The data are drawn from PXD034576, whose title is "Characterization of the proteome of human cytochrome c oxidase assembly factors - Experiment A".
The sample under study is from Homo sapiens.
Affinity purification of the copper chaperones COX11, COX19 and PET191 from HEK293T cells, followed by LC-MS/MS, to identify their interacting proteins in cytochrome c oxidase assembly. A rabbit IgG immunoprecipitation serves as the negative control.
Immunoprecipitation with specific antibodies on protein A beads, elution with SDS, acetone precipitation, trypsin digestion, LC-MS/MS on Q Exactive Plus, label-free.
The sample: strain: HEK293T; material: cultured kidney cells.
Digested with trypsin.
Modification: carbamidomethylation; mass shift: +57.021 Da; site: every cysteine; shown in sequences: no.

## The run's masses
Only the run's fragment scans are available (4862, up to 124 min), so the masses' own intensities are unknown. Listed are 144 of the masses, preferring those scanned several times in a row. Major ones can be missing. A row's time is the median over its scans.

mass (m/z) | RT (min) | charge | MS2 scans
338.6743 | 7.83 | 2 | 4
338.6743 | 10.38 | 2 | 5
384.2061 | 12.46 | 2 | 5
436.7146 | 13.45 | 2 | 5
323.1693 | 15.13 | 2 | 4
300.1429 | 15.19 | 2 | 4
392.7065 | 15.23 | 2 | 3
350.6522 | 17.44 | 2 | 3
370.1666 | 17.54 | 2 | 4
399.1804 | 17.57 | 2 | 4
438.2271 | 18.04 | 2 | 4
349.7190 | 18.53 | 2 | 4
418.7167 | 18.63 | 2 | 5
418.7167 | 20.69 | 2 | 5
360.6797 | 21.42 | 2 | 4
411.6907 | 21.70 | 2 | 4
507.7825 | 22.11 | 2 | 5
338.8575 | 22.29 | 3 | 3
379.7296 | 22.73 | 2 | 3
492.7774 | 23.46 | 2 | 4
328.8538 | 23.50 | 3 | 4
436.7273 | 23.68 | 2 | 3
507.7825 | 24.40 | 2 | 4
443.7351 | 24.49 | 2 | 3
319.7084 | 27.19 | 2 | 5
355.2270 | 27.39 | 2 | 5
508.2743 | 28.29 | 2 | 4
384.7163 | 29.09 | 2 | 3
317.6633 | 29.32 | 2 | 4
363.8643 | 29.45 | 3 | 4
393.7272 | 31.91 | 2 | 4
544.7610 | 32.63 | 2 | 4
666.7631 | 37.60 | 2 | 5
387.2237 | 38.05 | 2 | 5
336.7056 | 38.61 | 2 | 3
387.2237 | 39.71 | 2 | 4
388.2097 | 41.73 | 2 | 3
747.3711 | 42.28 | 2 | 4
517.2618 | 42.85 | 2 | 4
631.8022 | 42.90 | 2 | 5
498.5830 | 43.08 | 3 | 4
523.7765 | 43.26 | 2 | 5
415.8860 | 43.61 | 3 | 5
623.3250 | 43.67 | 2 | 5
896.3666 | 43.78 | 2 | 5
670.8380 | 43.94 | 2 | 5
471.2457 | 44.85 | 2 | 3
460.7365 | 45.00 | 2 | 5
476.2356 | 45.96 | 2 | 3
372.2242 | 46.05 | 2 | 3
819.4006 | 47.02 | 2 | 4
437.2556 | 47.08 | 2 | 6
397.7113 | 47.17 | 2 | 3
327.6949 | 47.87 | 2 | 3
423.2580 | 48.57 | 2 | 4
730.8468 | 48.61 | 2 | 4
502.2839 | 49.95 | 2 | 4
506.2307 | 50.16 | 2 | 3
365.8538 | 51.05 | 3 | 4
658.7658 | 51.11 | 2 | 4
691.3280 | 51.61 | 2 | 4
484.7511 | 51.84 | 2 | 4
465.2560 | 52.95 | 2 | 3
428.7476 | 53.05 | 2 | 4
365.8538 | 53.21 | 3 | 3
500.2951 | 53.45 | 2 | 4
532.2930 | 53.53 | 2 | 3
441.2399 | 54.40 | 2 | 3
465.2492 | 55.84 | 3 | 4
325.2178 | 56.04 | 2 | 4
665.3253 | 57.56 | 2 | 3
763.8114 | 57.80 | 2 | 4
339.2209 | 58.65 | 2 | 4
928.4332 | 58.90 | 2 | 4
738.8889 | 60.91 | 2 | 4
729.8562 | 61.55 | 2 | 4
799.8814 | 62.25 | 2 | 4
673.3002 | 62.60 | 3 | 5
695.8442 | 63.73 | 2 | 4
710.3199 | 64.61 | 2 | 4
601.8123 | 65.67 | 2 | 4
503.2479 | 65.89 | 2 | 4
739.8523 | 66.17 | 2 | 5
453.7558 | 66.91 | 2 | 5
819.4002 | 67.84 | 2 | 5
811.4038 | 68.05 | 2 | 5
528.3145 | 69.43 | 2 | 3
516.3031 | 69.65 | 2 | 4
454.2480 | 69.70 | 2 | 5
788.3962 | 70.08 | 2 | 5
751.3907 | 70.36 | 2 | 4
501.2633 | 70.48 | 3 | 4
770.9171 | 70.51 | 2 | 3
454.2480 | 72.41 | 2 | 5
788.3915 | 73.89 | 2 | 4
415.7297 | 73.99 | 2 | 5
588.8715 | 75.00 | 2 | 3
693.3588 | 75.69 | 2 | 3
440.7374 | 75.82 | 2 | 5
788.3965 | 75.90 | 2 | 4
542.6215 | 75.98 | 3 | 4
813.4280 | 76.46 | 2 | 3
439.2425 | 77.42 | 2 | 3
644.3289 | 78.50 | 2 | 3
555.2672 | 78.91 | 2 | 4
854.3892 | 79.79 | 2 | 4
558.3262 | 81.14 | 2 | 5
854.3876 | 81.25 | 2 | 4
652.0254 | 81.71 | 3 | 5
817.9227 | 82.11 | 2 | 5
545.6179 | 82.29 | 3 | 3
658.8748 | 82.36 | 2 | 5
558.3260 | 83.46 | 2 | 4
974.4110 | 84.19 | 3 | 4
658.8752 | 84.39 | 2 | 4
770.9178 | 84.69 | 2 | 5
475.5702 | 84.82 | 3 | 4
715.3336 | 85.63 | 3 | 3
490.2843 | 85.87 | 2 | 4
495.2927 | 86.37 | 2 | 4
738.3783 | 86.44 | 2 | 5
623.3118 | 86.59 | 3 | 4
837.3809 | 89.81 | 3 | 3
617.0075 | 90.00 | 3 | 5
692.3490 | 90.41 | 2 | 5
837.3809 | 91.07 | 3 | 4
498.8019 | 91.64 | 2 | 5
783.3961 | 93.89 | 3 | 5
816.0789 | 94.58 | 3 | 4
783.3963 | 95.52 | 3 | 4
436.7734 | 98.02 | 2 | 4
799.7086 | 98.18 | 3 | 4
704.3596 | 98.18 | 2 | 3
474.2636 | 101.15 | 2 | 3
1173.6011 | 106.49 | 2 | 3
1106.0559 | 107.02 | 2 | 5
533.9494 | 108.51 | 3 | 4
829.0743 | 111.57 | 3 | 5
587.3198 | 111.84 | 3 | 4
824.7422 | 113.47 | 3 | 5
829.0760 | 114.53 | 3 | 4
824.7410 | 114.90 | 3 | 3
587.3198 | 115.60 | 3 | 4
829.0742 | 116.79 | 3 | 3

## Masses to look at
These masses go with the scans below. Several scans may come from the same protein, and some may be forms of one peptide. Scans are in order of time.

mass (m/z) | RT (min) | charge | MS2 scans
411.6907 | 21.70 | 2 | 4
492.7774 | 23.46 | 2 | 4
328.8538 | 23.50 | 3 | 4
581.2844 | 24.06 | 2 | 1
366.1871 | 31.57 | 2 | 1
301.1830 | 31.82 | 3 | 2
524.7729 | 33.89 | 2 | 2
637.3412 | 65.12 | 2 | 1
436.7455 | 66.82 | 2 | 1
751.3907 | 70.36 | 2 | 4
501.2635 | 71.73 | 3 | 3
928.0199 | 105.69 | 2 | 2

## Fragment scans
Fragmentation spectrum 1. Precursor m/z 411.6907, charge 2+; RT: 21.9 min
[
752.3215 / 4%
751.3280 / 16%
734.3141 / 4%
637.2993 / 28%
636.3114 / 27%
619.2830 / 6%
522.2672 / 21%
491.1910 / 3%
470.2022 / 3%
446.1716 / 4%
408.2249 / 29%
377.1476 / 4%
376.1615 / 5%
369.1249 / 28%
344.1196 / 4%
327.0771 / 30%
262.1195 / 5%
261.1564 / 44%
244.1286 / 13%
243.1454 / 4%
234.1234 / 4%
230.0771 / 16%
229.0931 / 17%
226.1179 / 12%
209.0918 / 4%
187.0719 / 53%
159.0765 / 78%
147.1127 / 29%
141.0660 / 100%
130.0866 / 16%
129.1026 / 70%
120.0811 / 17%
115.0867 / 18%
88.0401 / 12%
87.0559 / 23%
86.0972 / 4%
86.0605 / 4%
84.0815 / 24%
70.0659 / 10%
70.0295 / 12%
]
Peptide candidates:
* ADNNFNK (0.99)
From: Immunoglobulin G-binding protein A (spa, P38507, Staphylococcus aureus), a common contaminant
Fragment annotation: 147.1127 -> y1, 261.1564 -> y2, 408.2249 -> y3, 522.2672 -> y4, 636.3114 -> y5, 187.0719 -> b2, 129.1026 -> y1-H2O, 130.0866 -> y1-NH3, 243.1454 -> y2-H2O, 244.1286 -> y2-NH3, 619.2830 -> y5-NH3, 734.3141 -> y6-NH3, 159.0765 -> a2, 229.0931 -> internal NN, 230.0771 -> internal DN, 234.1234 -> internal NF-CO, 262.1195 -> internal NF, 344.1196 -> internal DNN, 376.1615 -> internal NNF, 491.1910 -> internal DNNF, 84.0815 -> K-NH3 immonium, 87.0559 -> N immonium, 88.0401 -> D immonium, 120.0811 -> F immonium

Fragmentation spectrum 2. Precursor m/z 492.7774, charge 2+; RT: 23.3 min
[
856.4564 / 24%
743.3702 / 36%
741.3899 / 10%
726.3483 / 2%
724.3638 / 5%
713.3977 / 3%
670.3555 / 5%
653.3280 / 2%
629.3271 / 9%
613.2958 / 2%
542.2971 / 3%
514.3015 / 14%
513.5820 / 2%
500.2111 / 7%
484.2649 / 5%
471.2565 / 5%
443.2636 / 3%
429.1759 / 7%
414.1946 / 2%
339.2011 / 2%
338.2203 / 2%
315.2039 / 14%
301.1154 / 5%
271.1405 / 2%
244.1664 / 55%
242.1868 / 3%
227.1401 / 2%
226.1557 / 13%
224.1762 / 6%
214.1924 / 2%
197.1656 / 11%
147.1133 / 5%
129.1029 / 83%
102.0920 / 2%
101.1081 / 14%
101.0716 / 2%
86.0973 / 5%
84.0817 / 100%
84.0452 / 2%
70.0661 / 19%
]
Peptide candidates:
* KLNDAQAPK (0.99)
From: Immunoglobulin G-binding protein A (spa, P38507, Staphylococcus aureus), a common contaminant
Fragment annotation: 147.1133 -> y1, 244.1664 -> y2, 315.2039 -> y3, 443.2636 -> y4, 514.3015 -> y5, 629.3271 -> y6, 743.3702 -> y7, 856.4564 -> y8, 242.1868 -> b2, 471.2565 -> b4, 542.2971 -> b5, 670.3555 -> b6, 741.3899 -> b7, 129.1029 -> y1-H2O, 226.1557 -> y2-H2O, 227.1401 -> y2-NH3, 726.3483 -> y7-NH3, 224.1762 -> b2-H2O, 338.2203 -> b3-H2O, 339.2011 -> b3-NH3, 653.3280 -> b6-NH3, 724.3638 -> b7-NH3, 101.1081 -> a1, 214.1924 -> a2, 713.3977 -> a7, 484.2649 -> prec-NH3^2, 271.1405 -> internal AQA, 301.1154 -> internal NDA, 429.1759 -> internal NDAQ, 70.0661 -> P immonium, 84.0452 -> Q-NH3 immonium, 84.0817 -> K-NH3 immonium, 86.0973 -> L/I immonium, 101.0716 -> Q immonium

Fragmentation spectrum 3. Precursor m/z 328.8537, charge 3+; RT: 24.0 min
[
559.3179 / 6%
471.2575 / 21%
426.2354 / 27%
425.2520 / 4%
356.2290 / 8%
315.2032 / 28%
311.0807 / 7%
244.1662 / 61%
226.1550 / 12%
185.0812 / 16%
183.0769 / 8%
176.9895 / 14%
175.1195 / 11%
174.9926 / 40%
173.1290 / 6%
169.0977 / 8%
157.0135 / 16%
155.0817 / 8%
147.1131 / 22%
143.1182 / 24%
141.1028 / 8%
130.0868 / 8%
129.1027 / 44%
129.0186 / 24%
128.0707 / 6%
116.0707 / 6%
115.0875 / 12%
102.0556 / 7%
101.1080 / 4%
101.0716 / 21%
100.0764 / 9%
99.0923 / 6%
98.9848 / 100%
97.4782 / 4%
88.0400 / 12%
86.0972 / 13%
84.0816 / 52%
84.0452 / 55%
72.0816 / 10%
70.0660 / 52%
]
The same neutral mass as scan 2, in a different charge state. The peaks in common include that scan's b4, y1, y2 and y3.
Peptide candidates:
* KLNDAQAPK (0.99)
From: Immunoglobulin G-binding protein A (spa, P38507, Staphylococcus aureus), a common contaminant
Fragment annotation: 147.1131 -> y1, 244.1662 -> y2, 315.2032 -> y3, 356.2290 -> b3, 471.2575 -> b4, 129.1027 -> y1-H2O, 130.0868 -> y1-NH3, 226.1550 -> y2-H2O, 425.2520 -> y4-H2O, 426.2354 -> y4-NH3, 101.1080 -> a1, 70.0660 -> P immonium, 84.0452 -> Q-NH3 immonium, 84.0816 -> K-NH3 immonium, 86.0972 -> L/I immonium, 88.0400 -> D immonium, 101.0716 -> Q immonium

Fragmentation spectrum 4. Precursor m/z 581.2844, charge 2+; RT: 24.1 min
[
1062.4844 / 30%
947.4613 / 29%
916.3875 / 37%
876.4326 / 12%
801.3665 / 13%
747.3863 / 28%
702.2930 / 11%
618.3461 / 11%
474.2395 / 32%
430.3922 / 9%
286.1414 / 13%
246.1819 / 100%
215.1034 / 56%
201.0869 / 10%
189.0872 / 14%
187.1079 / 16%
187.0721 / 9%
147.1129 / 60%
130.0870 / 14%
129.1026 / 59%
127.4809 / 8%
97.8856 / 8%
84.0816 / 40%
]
Peptide candidates:
* VDAEEKEDVK (0.99)
From: ATP synthase peripheral stalk subunit d, mitochondrial (ATP5PD, O75947)
Fragment annotation: 147.1129 -> y1, 246.1819 -> y2, 618.3461 -> y5, 747.3863 -> y6, 876.4326 -> y7, 947.4613 -> y8, 474.2395 -> y8^2, 1062.4844 -> y9, 215.1034 -> b2, 286.1414 -> b3, 801.3665 -> b7, 916.3875 -> b8, 129.1026 -> y1-H2O, 130.0870 -> y1-NH3, 187.1079 -> a2, 187.0721 -> internal DA, 201.0869 -> internal AE, 84.0816 -> K-NH3 immonium

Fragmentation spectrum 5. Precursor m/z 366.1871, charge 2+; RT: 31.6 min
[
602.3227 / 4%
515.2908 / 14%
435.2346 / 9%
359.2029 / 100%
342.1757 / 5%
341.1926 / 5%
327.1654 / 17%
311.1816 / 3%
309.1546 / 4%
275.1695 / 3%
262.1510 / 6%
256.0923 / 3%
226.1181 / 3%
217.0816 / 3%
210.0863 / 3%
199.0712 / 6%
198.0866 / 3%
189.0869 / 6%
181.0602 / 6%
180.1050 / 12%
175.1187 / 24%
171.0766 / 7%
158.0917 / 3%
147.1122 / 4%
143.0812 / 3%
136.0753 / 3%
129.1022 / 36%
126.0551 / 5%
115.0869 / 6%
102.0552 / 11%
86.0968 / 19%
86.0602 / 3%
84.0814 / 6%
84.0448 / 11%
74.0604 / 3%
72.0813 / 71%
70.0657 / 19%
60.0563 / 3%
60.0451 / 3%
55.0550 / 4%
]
Peptide candidates:
* ESGVPSR (0.99)
Fragment annotation: 175.1187 -> y1, 262.1510 -> y2, 359.2029 -> y3, 515.2908 -> y5, 602.3227 -> y6, 217.0816 -> b2, 158.0917 -> y1-NH3, 341.1926 -> y3-H2O, 342.1757 -> y3-NH3, 199.0712 -> b2-H2O, 256.0923 -> b3-H2O, 102.0552 -> a1, 189.0869 -> a2, 60.0451 -> S immonium, 70.0657 -> P immonium, 72.0813 -> V immonium, 84.0448 -> E-H2O immonium

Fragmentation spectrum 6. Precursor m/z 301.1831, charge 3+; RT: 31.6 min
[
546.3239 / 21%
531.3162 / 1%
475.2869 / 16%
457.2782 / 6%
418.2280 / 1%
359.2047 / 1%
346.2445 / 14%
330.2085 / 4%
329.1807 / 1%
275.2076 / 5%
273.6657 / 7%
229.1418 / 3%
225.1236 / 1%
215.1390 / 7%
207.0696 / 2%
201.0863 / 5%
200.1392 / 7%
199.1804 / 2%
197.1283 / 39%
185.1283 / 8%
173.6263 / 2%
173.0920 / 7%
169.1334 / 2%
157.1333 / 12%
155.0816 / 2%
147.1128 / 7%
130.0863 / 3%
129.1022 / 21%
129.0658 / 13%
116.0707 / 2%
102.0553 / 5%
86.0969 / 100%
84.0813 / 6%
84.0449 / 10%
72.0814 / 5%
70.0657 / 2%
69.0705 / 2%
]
Peptide candidates:
* EILAEAKK (0.99)
From: Immunoglobulin G-binding protein A (spa, P38507, Staphylococcus aureus), a common contaminant
Fragment annotation: 147.1128 -> y1, 275.2076 -> y2, 346.2445 -> y3, 173.6263 -> y3^2, 475.2869 -> y4, 546.3239 -> y5, 273.6657 -> y5^2, 330.2085 -> y6^2, 129.1022 -> y1-H2O, 130.0863 -> y1-NH3, 457.2782 -> y4-H2O, 229.1418 -> y4-H2O^2, 225.1236 -> b2-H2O, 102.0553 -> a1, 215.1390 -> a2, 157.1333 -> internal LA-CO, 173.0920 -> internal AE-CO, 185.1283 -> internal LA, 200.1392 -> internal AK, 201.0863 -> internal AE, 329.1807 -> internal EAK, 84.0449 -> E-H2O immonium, 84.0813 -> K-NH3 immonium, 86.0969 -> L/I immonium

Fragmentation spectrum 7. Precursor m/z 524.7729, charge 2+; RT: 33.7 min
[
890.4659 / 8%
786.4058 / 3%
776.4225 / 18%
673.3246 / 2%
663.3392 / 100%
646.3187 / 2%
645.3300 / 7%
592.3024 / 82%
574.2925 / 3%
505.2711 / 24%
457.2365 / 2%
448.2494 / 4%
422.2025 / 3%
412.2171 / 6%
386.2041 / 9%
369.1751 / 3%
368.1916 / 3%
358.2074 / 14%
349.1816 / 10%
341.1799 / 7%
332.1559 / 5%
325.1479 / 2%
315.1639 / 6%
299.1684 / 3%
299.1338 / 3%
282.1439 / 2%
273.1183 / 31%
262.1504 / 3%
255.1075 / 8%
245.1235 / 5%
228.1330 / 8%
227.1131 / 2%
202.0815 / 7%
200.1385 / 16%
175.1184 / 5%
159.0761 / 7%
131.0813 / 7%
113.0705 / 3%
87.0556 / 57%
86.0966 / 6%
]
Peptide candidates:
* GNTLACTRR (0.75)
* GTNLACTRR (0.05)
From: Succinate dehydrogenase [ubiquinone] iron-sulfur subunit, mitochondrial (SDHB, P21912), if the peptide is right
Fragment annotation (best match): 175.1184 -> y1, 592.3024 -> y4, 663.3392 -> y5, 776.4225 -> y6, 273.1183 -> b3, 386.2041 -> b4, 457.2365 -> b5, 574.2925 -> y4-H2O, 645.3300 -> y5-H2O, 646.3187 -> y5-NH3, 255.1075 -> b3-H2O, 368.1916 -> b4-H2O, 369.1751 -> b4-NH3, 245.1235 -> a3, 358.2074 -> a4, 86.0966 -> L/I immonium, 87.0556 -> N immonium

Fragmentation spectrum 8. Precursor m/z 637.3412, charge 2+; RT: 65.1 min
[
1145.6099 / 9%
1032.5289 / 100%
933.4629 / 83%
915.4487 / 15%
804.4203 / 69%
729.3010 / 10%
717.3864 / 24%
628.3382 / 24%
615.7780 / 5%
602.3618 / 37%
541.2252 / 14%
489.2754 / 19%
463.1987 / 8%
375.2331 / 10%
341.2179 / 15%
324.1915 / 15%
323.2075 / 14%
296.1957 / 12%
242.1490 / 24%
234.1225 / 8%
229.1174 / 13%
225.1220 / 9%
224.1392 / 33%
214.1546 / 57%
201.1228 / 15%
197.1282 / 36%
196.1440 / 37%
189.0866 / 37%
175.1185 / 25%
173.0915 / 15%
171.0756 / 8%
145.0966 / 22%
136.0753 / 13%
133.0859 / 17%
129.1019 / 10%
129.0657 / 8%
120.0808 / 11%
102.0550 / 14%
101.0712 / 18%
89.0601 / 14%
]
Peptide candidates:
* QLVESDINSLR (0.99)
From: Keratin, type I cuticular Ha3-II (KRT33B, Q14525) (or a close relative), a common contaminant
Fragment annotation: 175.1185 -> y1, 375.2331 -> y3, 489.2754 -> y4, 602.3618 -> y5, 717.3864 -> y6, 804.4203 -> y7, 933.4629 -> y8, 1032.5289 -> y9, 1145.6099 -> y10, 242.1490 -> b2, 341.2179 -> b3, 915.4487 -> y8-H2O, 224.1392 -> b2-H2O, 225.1220 -> b2-NH3, 323.2075 -> b3-H2O, 324.1915 -> b3-NH3, 101.0712 -> a1, 214.1546 -> a2, 628.3382 -> prec-H2O^2, 201.1228 -> internal SL, 229.1174 -> internal VE, 102.0550 -> E immonium

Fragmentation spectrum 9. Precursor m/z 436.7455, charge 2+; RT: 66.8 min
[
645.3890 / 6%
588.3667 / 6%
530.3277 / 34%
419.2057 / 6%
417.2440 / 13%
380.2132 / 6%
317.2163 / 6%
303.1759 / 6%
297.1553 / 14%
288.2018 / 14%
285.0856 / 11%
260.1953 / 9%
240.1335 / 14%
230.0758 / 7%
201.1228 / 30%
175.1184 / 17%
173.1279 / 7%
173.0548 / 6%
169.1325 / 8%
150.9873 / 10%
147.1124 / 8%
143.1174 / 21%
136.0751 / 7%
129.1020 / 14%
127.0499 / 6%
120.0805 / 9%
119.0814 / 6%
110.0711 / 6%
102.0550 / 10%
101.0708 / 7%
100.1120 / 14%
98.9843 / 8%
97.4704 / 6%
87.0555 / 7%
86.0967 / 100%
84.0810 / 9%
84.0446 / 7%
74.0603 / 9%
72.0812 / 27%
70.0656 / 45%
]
Peptide candidates:
* GDGLIELR (0.99)
From: Prohibitin 1 (PHB1, P35232)
Fragment annotation: 175.1184 -> y1, 288.2018 -> y2, 417.2440 -> y3, 530.3277 -> y4, 173.0548 -> b2, 230.0758 -> b3, 84.0446 -> E-H2O immonium, 86.0967 -> L/I immonium, 102.0550 -> E immonium

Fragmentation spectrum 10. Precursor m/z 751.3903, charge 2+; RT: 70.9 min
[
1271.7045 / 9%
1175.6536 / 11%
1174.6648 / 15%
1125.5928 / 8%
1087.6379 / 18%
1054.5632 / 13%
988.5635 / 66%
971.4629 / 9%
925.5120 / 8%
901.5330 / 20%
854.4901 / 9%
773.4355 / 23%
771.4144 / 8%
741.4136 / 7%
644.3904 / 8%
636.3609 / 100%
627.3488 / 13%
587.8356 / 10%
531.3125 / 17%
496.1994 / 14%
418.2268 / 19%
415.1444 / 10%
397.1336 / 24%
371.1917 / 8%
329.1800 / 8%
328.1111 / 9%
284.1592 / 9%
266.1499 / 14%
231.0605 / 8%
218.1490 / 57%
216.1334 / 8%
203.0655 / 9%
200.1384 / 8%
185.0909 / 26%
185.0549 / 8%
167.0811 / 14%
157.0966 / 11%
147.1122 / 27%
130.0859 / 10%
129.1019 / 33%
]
Peptide candidates:
* DDPSVSKEILAEAK (0.99)
From: Immunoglobulin G-binding protein A (spa, P38507, Staphylococcus aureus), a common contaminant
Fragment annotation: 147.1122 -> y1, 218.1490 -> y2, 418.2268 -> y4, 531.3125 -> y5, 644.3904 -> y6, 773.4355 -> y7, 901.5330 -> y8, 988.5635 -> y9, 1087.6379 -> y10, 1174.6648 -> y11, 587.8356 -> y11^2, 1271.7045 -> y12, 636.3609 -> y12^2, 231.0605 -> b2, 328.1111 -> b3, 415.1444 -> b4, 971.4629 -> b9, 129.1019 -> y1-H2O, 130.0859 -> y1-NH3, 200.1384 -> y2-H2O, 329.1800 -> y3-H2O, 627.3488 -> y12-H2O^2, 397.1336 -> b4-H2O, 496.1994 -> b5-H2O, 203.0655 -> a2, 157.0966 -> internal PS-CO, 167.0811 -> internal PS-H2O, 185.0909 -> internal PS, 216.1334 -> internal SK, 266.1499 -> internal PSV-H2O, 284.1592 -> internal PSV, 371.1917 -> internal PSVS

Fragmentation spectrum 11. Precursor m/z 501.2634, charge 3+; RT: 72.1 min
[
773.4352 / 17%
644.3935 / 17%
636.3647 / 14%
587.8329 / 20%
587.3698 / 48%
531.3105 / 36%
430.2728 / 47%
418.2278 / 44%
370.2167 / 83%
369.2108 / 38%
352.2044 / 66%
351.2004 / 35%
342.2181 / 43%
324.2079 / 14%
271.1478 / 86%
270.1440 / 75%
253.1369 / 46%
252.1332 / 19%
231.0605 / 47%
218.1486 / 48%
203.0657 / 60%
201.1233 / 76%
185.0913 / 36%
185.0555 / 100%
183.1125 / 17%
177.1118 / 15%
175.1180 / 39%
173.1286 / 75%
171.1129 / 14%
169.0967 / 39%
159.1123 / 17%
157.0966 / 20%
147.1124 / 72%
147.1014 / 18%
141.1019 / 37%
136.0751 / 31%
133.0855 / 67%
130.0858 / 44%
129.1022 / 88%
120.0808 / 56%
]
Same neutral mass as scan 10, in a different charge state. The peaks in common include scan 10's y1, y2, y4, y5, y6, y7, y11^2 and y12^2.
Peptide candidates:
* DDPSVSKEILAEAK (0.99)
From: Immunoglobulin G-binding protein A (spa, P38507, Staphylococcus aureus), a common contaminant
Fragment annotation: 147.1124 -> y1, 218.1486 -> y2, 418.2278 -> y4, 531.3105 -> y5, 644.3935 -> y6, 773.4352 -> y7, 587.8329 -> y11^2, 636.3647 -> y12^2, 231.0605 -> b2, 129.1022 -> y1-H2O, 130.0858 -> y1-NH3, 201.1233 -> y2-NH3, 203.0657 -> a2

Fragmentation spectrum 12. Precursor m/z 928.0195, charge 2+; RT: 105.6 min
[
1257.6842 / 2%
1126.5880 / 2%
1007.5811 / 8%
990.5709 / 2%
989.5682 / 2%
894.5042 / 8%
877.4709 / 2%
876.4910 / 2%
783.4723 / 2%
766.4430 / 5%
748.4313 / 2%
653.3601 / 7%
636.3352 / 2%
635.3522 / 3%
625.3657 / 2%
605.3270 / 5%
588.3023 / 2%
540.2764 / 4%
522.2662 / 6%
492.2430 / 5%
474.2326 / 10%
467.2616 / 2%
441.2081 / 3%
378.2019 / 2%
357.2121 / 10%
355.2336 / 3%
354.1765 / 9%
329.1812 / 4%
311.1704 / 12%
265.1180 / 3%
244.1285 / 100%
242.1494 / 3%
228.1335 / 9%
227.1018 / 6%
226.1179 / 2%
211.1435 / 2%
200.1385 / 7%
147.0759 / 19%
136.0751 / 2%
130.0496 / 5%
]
Peptide candidates:
* NITYLPAGQSVLLQLPQ (0.99)
From: Prohibitin 1 (PHB1, P35232)
Fragment annotation: 147.0759 -> y1, 244.1285 -> y2, 357.2121 -> y3, 228.1335 -> b2, 329.1812 -> b3, 492.2430 -> b4, 605.3270 -> b5, 1257.6842 -> b12, 130.0496 -> y1-NH3, 226.1179 -> y2-H2O, 227.1018 -> y2-NH3, 467.2616 -> y4-H2O, 1007.5811 -> y9-H2O, 311.1704 -> b3-H2O, 474.2326 -> b4-H2O, 588.3023 -> b5-NH3, 1126.5880 -> b11-H2O, 200.1385 -> a2, 211.1435 -> internal LP, 242.1494 -> internal LQ, 265.1180 -> internal TY, 354.1765 -> internal PAGQ, 355.2336 -> internal LLQ, 378.2019 -> internal ITY, 441.2081 -> internal PAGQS, 540.2764 -> internal PAGQSV, 136.0751 -> Y immonium

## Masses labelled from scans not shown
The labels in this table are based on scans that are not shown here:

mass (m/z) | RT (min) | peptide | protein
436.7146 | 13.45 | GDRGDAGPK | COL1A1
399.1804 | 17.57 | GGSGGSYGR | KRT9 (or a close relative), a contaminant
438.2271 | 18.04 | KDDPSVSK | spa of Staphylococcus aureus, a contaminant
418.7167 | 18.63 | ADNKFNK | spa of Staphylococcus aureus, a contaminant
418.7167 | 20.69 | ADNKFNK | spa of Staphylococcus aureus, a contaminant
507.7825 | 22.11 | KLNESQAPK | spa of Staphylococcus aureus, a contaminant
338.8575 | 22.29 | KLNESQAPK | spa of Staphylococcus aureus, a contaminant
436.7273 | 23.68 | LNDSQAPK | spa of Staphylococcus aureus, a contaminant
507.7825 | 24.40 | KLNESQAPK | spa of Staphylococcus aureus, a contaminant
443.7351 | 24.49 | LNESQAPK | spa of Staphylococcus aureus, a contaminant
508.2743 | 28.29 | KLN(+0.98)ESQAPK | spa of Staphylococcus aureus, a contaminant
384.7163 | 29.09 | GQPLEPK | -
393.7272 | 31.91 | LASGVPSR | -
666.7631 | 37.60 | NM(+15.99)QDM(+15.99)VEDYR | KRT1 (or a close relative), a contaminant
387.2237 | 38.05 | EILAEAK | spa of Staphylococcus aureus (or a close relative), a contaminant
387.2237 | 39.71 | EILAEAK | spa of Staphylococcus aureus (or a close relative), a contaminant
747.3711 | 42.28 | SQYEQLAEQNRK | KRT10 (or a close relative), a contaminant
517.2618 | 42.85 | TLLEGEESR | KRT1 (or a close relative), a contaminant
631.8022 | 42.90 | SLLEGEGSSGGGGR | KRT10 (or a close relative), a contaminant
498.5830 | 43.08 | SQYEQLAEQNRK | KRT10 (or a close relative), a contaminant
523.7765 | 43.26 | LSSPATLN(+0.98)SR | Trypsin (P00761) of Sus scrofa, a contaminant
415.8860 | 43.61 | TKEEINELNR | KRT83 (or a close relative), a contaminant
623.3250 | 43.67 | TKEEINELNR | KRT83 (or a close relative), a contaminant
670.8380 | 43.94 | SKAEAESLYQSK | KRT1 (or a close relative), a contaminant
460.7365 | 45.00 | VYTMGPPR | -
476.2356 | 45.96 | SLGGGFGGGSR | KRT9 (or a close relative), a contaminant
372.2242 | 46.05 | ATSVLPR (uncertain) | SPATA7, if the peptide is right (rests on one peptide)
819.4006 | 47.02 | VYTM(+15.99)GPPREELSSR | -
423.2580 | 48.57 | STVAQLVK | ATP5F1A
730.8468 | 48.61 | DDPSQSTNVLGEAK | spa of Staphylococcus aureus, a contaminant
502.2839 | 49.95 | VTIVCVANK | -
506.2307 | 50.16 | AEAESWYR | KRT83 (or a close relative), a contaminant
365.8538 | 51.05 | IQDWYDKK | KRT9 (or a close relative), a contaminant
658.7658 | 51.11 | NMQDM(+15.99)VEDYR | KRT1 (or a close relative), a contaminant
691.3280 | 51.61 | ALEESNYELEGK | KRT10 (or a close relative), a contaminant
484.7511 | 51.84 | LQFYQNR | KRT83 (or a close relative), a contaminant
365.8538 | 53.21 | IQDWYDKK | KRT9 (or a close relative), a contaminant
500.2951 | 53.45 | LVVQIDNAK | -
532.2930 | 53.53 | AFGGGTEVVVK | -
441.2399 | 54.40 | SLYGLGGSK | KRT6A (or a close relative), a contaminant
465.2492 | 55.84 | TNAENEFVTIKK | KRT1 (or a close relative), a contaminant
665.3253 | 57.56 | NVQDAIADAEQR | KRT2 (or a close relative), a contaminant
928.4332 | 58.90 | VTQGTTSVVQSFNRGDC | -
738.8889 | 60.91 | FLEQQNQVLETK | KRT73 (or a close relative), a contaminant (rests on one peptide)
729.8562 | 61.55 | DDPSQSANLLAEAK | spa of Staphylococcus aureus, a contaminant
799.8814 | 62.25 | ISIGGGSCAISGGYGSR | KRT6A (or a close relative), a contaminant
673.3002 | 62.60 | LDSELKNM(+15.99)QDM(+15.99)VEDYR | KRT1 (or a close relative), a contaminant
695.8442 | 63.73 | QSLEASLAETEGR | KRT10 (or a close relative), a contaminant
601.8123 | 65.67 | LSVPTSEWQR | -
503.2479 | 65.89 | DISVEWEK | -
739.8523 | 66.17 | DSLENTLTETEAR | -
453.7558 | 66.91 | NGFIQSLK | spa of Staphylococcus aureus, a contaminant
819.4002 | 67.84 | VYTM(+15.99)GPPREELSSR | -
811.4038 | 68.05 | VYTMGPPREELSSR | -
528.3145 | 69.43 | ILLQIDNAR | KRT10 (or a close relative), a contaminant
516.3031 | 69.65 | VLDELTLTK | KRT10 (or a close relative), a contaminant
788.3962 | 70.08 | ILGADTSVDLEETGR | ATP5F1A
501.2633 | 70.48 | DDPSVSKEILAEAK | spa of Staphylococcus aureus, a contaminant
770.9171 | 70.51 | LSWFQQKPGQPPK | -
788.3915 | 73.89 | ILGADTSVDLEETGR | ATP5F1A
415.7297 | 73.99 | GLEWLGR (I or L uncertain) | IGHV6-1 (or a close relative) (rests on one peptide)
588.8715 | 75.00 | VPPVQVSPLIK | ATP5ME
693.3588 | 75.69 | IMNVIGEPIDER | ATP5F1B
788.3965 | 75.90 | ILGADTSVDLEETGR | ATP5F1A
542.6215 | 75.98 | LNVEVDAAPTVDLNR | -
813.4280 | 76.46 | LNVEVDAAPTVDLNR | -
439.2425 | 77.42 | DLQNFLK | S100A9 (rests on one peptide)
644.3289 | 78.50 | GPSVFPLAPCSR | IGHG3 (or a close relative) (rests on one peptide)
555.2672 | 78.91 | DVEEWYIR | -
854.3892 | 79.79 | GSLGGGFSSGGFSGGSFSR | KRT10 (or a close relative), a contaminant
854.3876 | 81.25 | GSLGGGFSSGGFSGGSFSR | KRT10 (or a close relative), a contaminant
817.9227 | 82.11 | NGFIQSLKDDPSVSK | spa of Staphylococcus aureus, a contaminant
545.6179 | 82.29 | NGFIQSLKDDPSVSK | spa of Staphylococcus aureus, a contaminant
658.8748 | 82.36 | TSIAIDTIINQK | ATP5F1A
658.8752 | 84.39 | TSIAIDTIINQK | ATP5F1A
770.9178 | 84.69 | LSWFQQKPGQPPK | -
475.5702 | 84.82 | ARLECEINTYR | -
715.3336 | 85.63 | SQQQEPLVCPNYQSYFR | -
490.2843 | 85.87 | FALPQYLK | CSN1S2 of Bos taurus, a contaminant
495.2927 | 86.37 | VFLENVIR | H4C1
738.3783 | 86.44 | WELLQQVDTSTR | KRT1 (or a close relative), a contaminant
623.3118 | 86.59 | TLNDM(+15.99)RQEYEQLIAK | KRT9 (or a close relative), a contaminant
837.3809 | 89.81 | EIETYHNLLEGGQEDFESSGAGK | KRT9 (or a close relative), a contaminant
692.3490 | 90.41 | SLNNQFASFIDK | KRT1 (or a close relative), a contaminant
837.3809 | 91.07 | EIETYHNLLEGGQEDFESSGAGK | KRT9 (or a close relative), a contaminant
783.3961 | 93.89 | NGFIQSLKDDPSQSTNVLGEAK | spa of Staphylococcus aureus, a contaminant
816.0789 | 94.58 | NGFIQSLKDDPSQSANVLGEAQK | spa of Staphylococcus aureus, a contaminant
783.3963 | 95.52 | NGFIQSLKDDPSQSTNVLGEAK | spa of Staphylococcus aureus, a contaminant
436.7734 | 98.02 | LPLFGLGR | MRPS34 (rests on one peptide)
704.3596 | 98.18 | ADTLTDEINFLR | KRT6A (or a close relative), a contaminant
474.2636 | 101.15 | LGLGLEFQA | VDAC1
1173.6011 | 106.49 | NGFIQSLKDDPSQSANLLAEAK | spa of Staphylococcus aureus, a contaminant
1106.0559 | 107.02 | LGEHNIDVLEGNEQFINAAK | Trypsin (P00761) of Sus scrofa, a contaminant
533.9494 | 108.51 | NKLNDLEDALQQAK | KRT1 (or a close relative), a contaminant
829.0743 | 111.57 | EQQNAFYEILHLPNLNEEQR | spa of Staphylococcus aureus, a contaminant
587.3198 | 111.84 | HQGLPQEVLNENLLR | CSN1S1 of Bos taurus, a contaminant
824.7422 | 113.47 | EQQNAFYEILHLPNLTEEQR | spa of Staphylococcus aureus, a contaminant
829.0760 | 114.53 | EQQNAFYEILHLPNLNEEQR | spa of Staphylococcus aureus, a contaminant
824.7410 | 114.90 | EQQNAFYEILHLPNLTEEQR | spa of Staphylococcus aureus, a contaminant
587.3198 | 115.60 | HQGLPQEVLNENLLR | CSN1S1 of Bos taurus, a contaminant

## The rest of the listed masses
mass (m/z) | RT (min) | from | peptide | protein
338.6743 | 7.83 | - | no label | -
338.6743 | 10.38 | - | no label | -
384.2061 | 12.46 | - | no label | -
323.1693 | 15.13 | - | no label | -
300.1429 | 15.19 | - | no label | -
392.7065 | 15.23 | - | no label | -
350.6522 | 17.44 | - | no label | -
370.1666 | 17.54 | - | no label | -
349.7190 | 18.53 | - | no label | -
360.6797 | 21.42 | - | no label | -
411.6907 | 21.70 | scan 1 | ADNNFNK | spa of Staphylococcus aureus, a contaminant
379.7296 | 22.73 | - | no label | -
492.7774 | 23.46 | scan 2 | KLNDAQAPK | spa of Staphylococcus aureus, a contaminant
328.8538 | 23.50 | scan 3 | KLNDAQAPK | spa of Staphylococcus aureus, a contaminant
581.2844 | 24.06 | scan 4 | VDAEEKEDVK | ATP5PD
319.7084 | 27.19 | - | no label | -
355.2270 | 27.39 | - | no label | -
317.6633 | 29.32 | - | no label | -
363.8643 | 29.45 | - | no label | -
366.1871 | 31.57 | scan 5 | ESGVPSR | -
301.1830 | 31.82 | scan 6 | EILAEAKK | spa of Staphylococcus aureus, a contaminant
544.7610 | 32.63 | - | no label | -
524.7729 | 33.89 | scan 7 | GNTLACTRR (uncertain) | SDHB, if the peptide is right
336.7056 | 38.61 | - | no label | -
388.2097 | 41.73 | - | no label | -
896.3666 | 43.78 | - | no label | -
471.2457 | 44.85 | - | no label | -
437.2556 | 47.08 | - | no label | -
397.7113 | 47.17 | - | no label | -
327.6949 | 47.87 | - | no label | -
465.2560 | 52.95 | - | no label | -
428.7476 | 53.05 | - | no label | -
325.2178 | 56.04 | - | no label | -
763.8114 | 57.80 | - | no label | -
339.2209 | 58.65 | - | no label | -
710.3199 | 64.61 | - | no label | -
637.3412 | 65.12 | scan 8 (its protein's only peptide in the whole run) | QLVESDINSLR | KRT33B (or a close relative), a contaminant (rests on one peptide)
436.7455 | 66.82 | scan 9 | GDGLIELR | PHB1
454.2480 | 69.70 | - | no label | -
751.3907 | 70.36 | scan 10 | DDPSVSKEILAEAK | spa of Staphylococcus aureus, a contaminant
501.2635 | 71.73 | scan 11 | DDPSVSKEILAEAK | spa of Staphylococcus aureus, a contaminant
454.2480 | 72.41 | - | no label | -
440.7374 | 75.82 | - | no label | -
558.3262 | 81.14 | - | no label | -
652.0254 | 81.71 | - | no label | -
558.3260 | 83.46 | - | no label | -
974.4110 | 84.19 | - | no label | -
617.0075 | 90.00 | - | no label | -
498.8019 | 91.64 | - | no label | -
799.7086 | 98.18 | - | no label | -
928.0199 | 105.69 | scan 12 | NITYLPAGQSVLLQLPQ | PHB1
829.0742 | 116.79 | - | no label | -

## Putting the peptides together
- Scans 1, 2, 3, 6, 10 and 11: 4 peptides of Immunoglobulin G-binding protein A (spa, P38507, Staphylococcus aureus), a common contaminant. These scans cover residues 154-160, 261-269 and 305-319 of its 508 residues.
- Scans 9 and 12: 2 peptides of Prohibitin 1 (PHB1, P35232). These scans cover residues 232-239 and 256-272 of its 272 residues.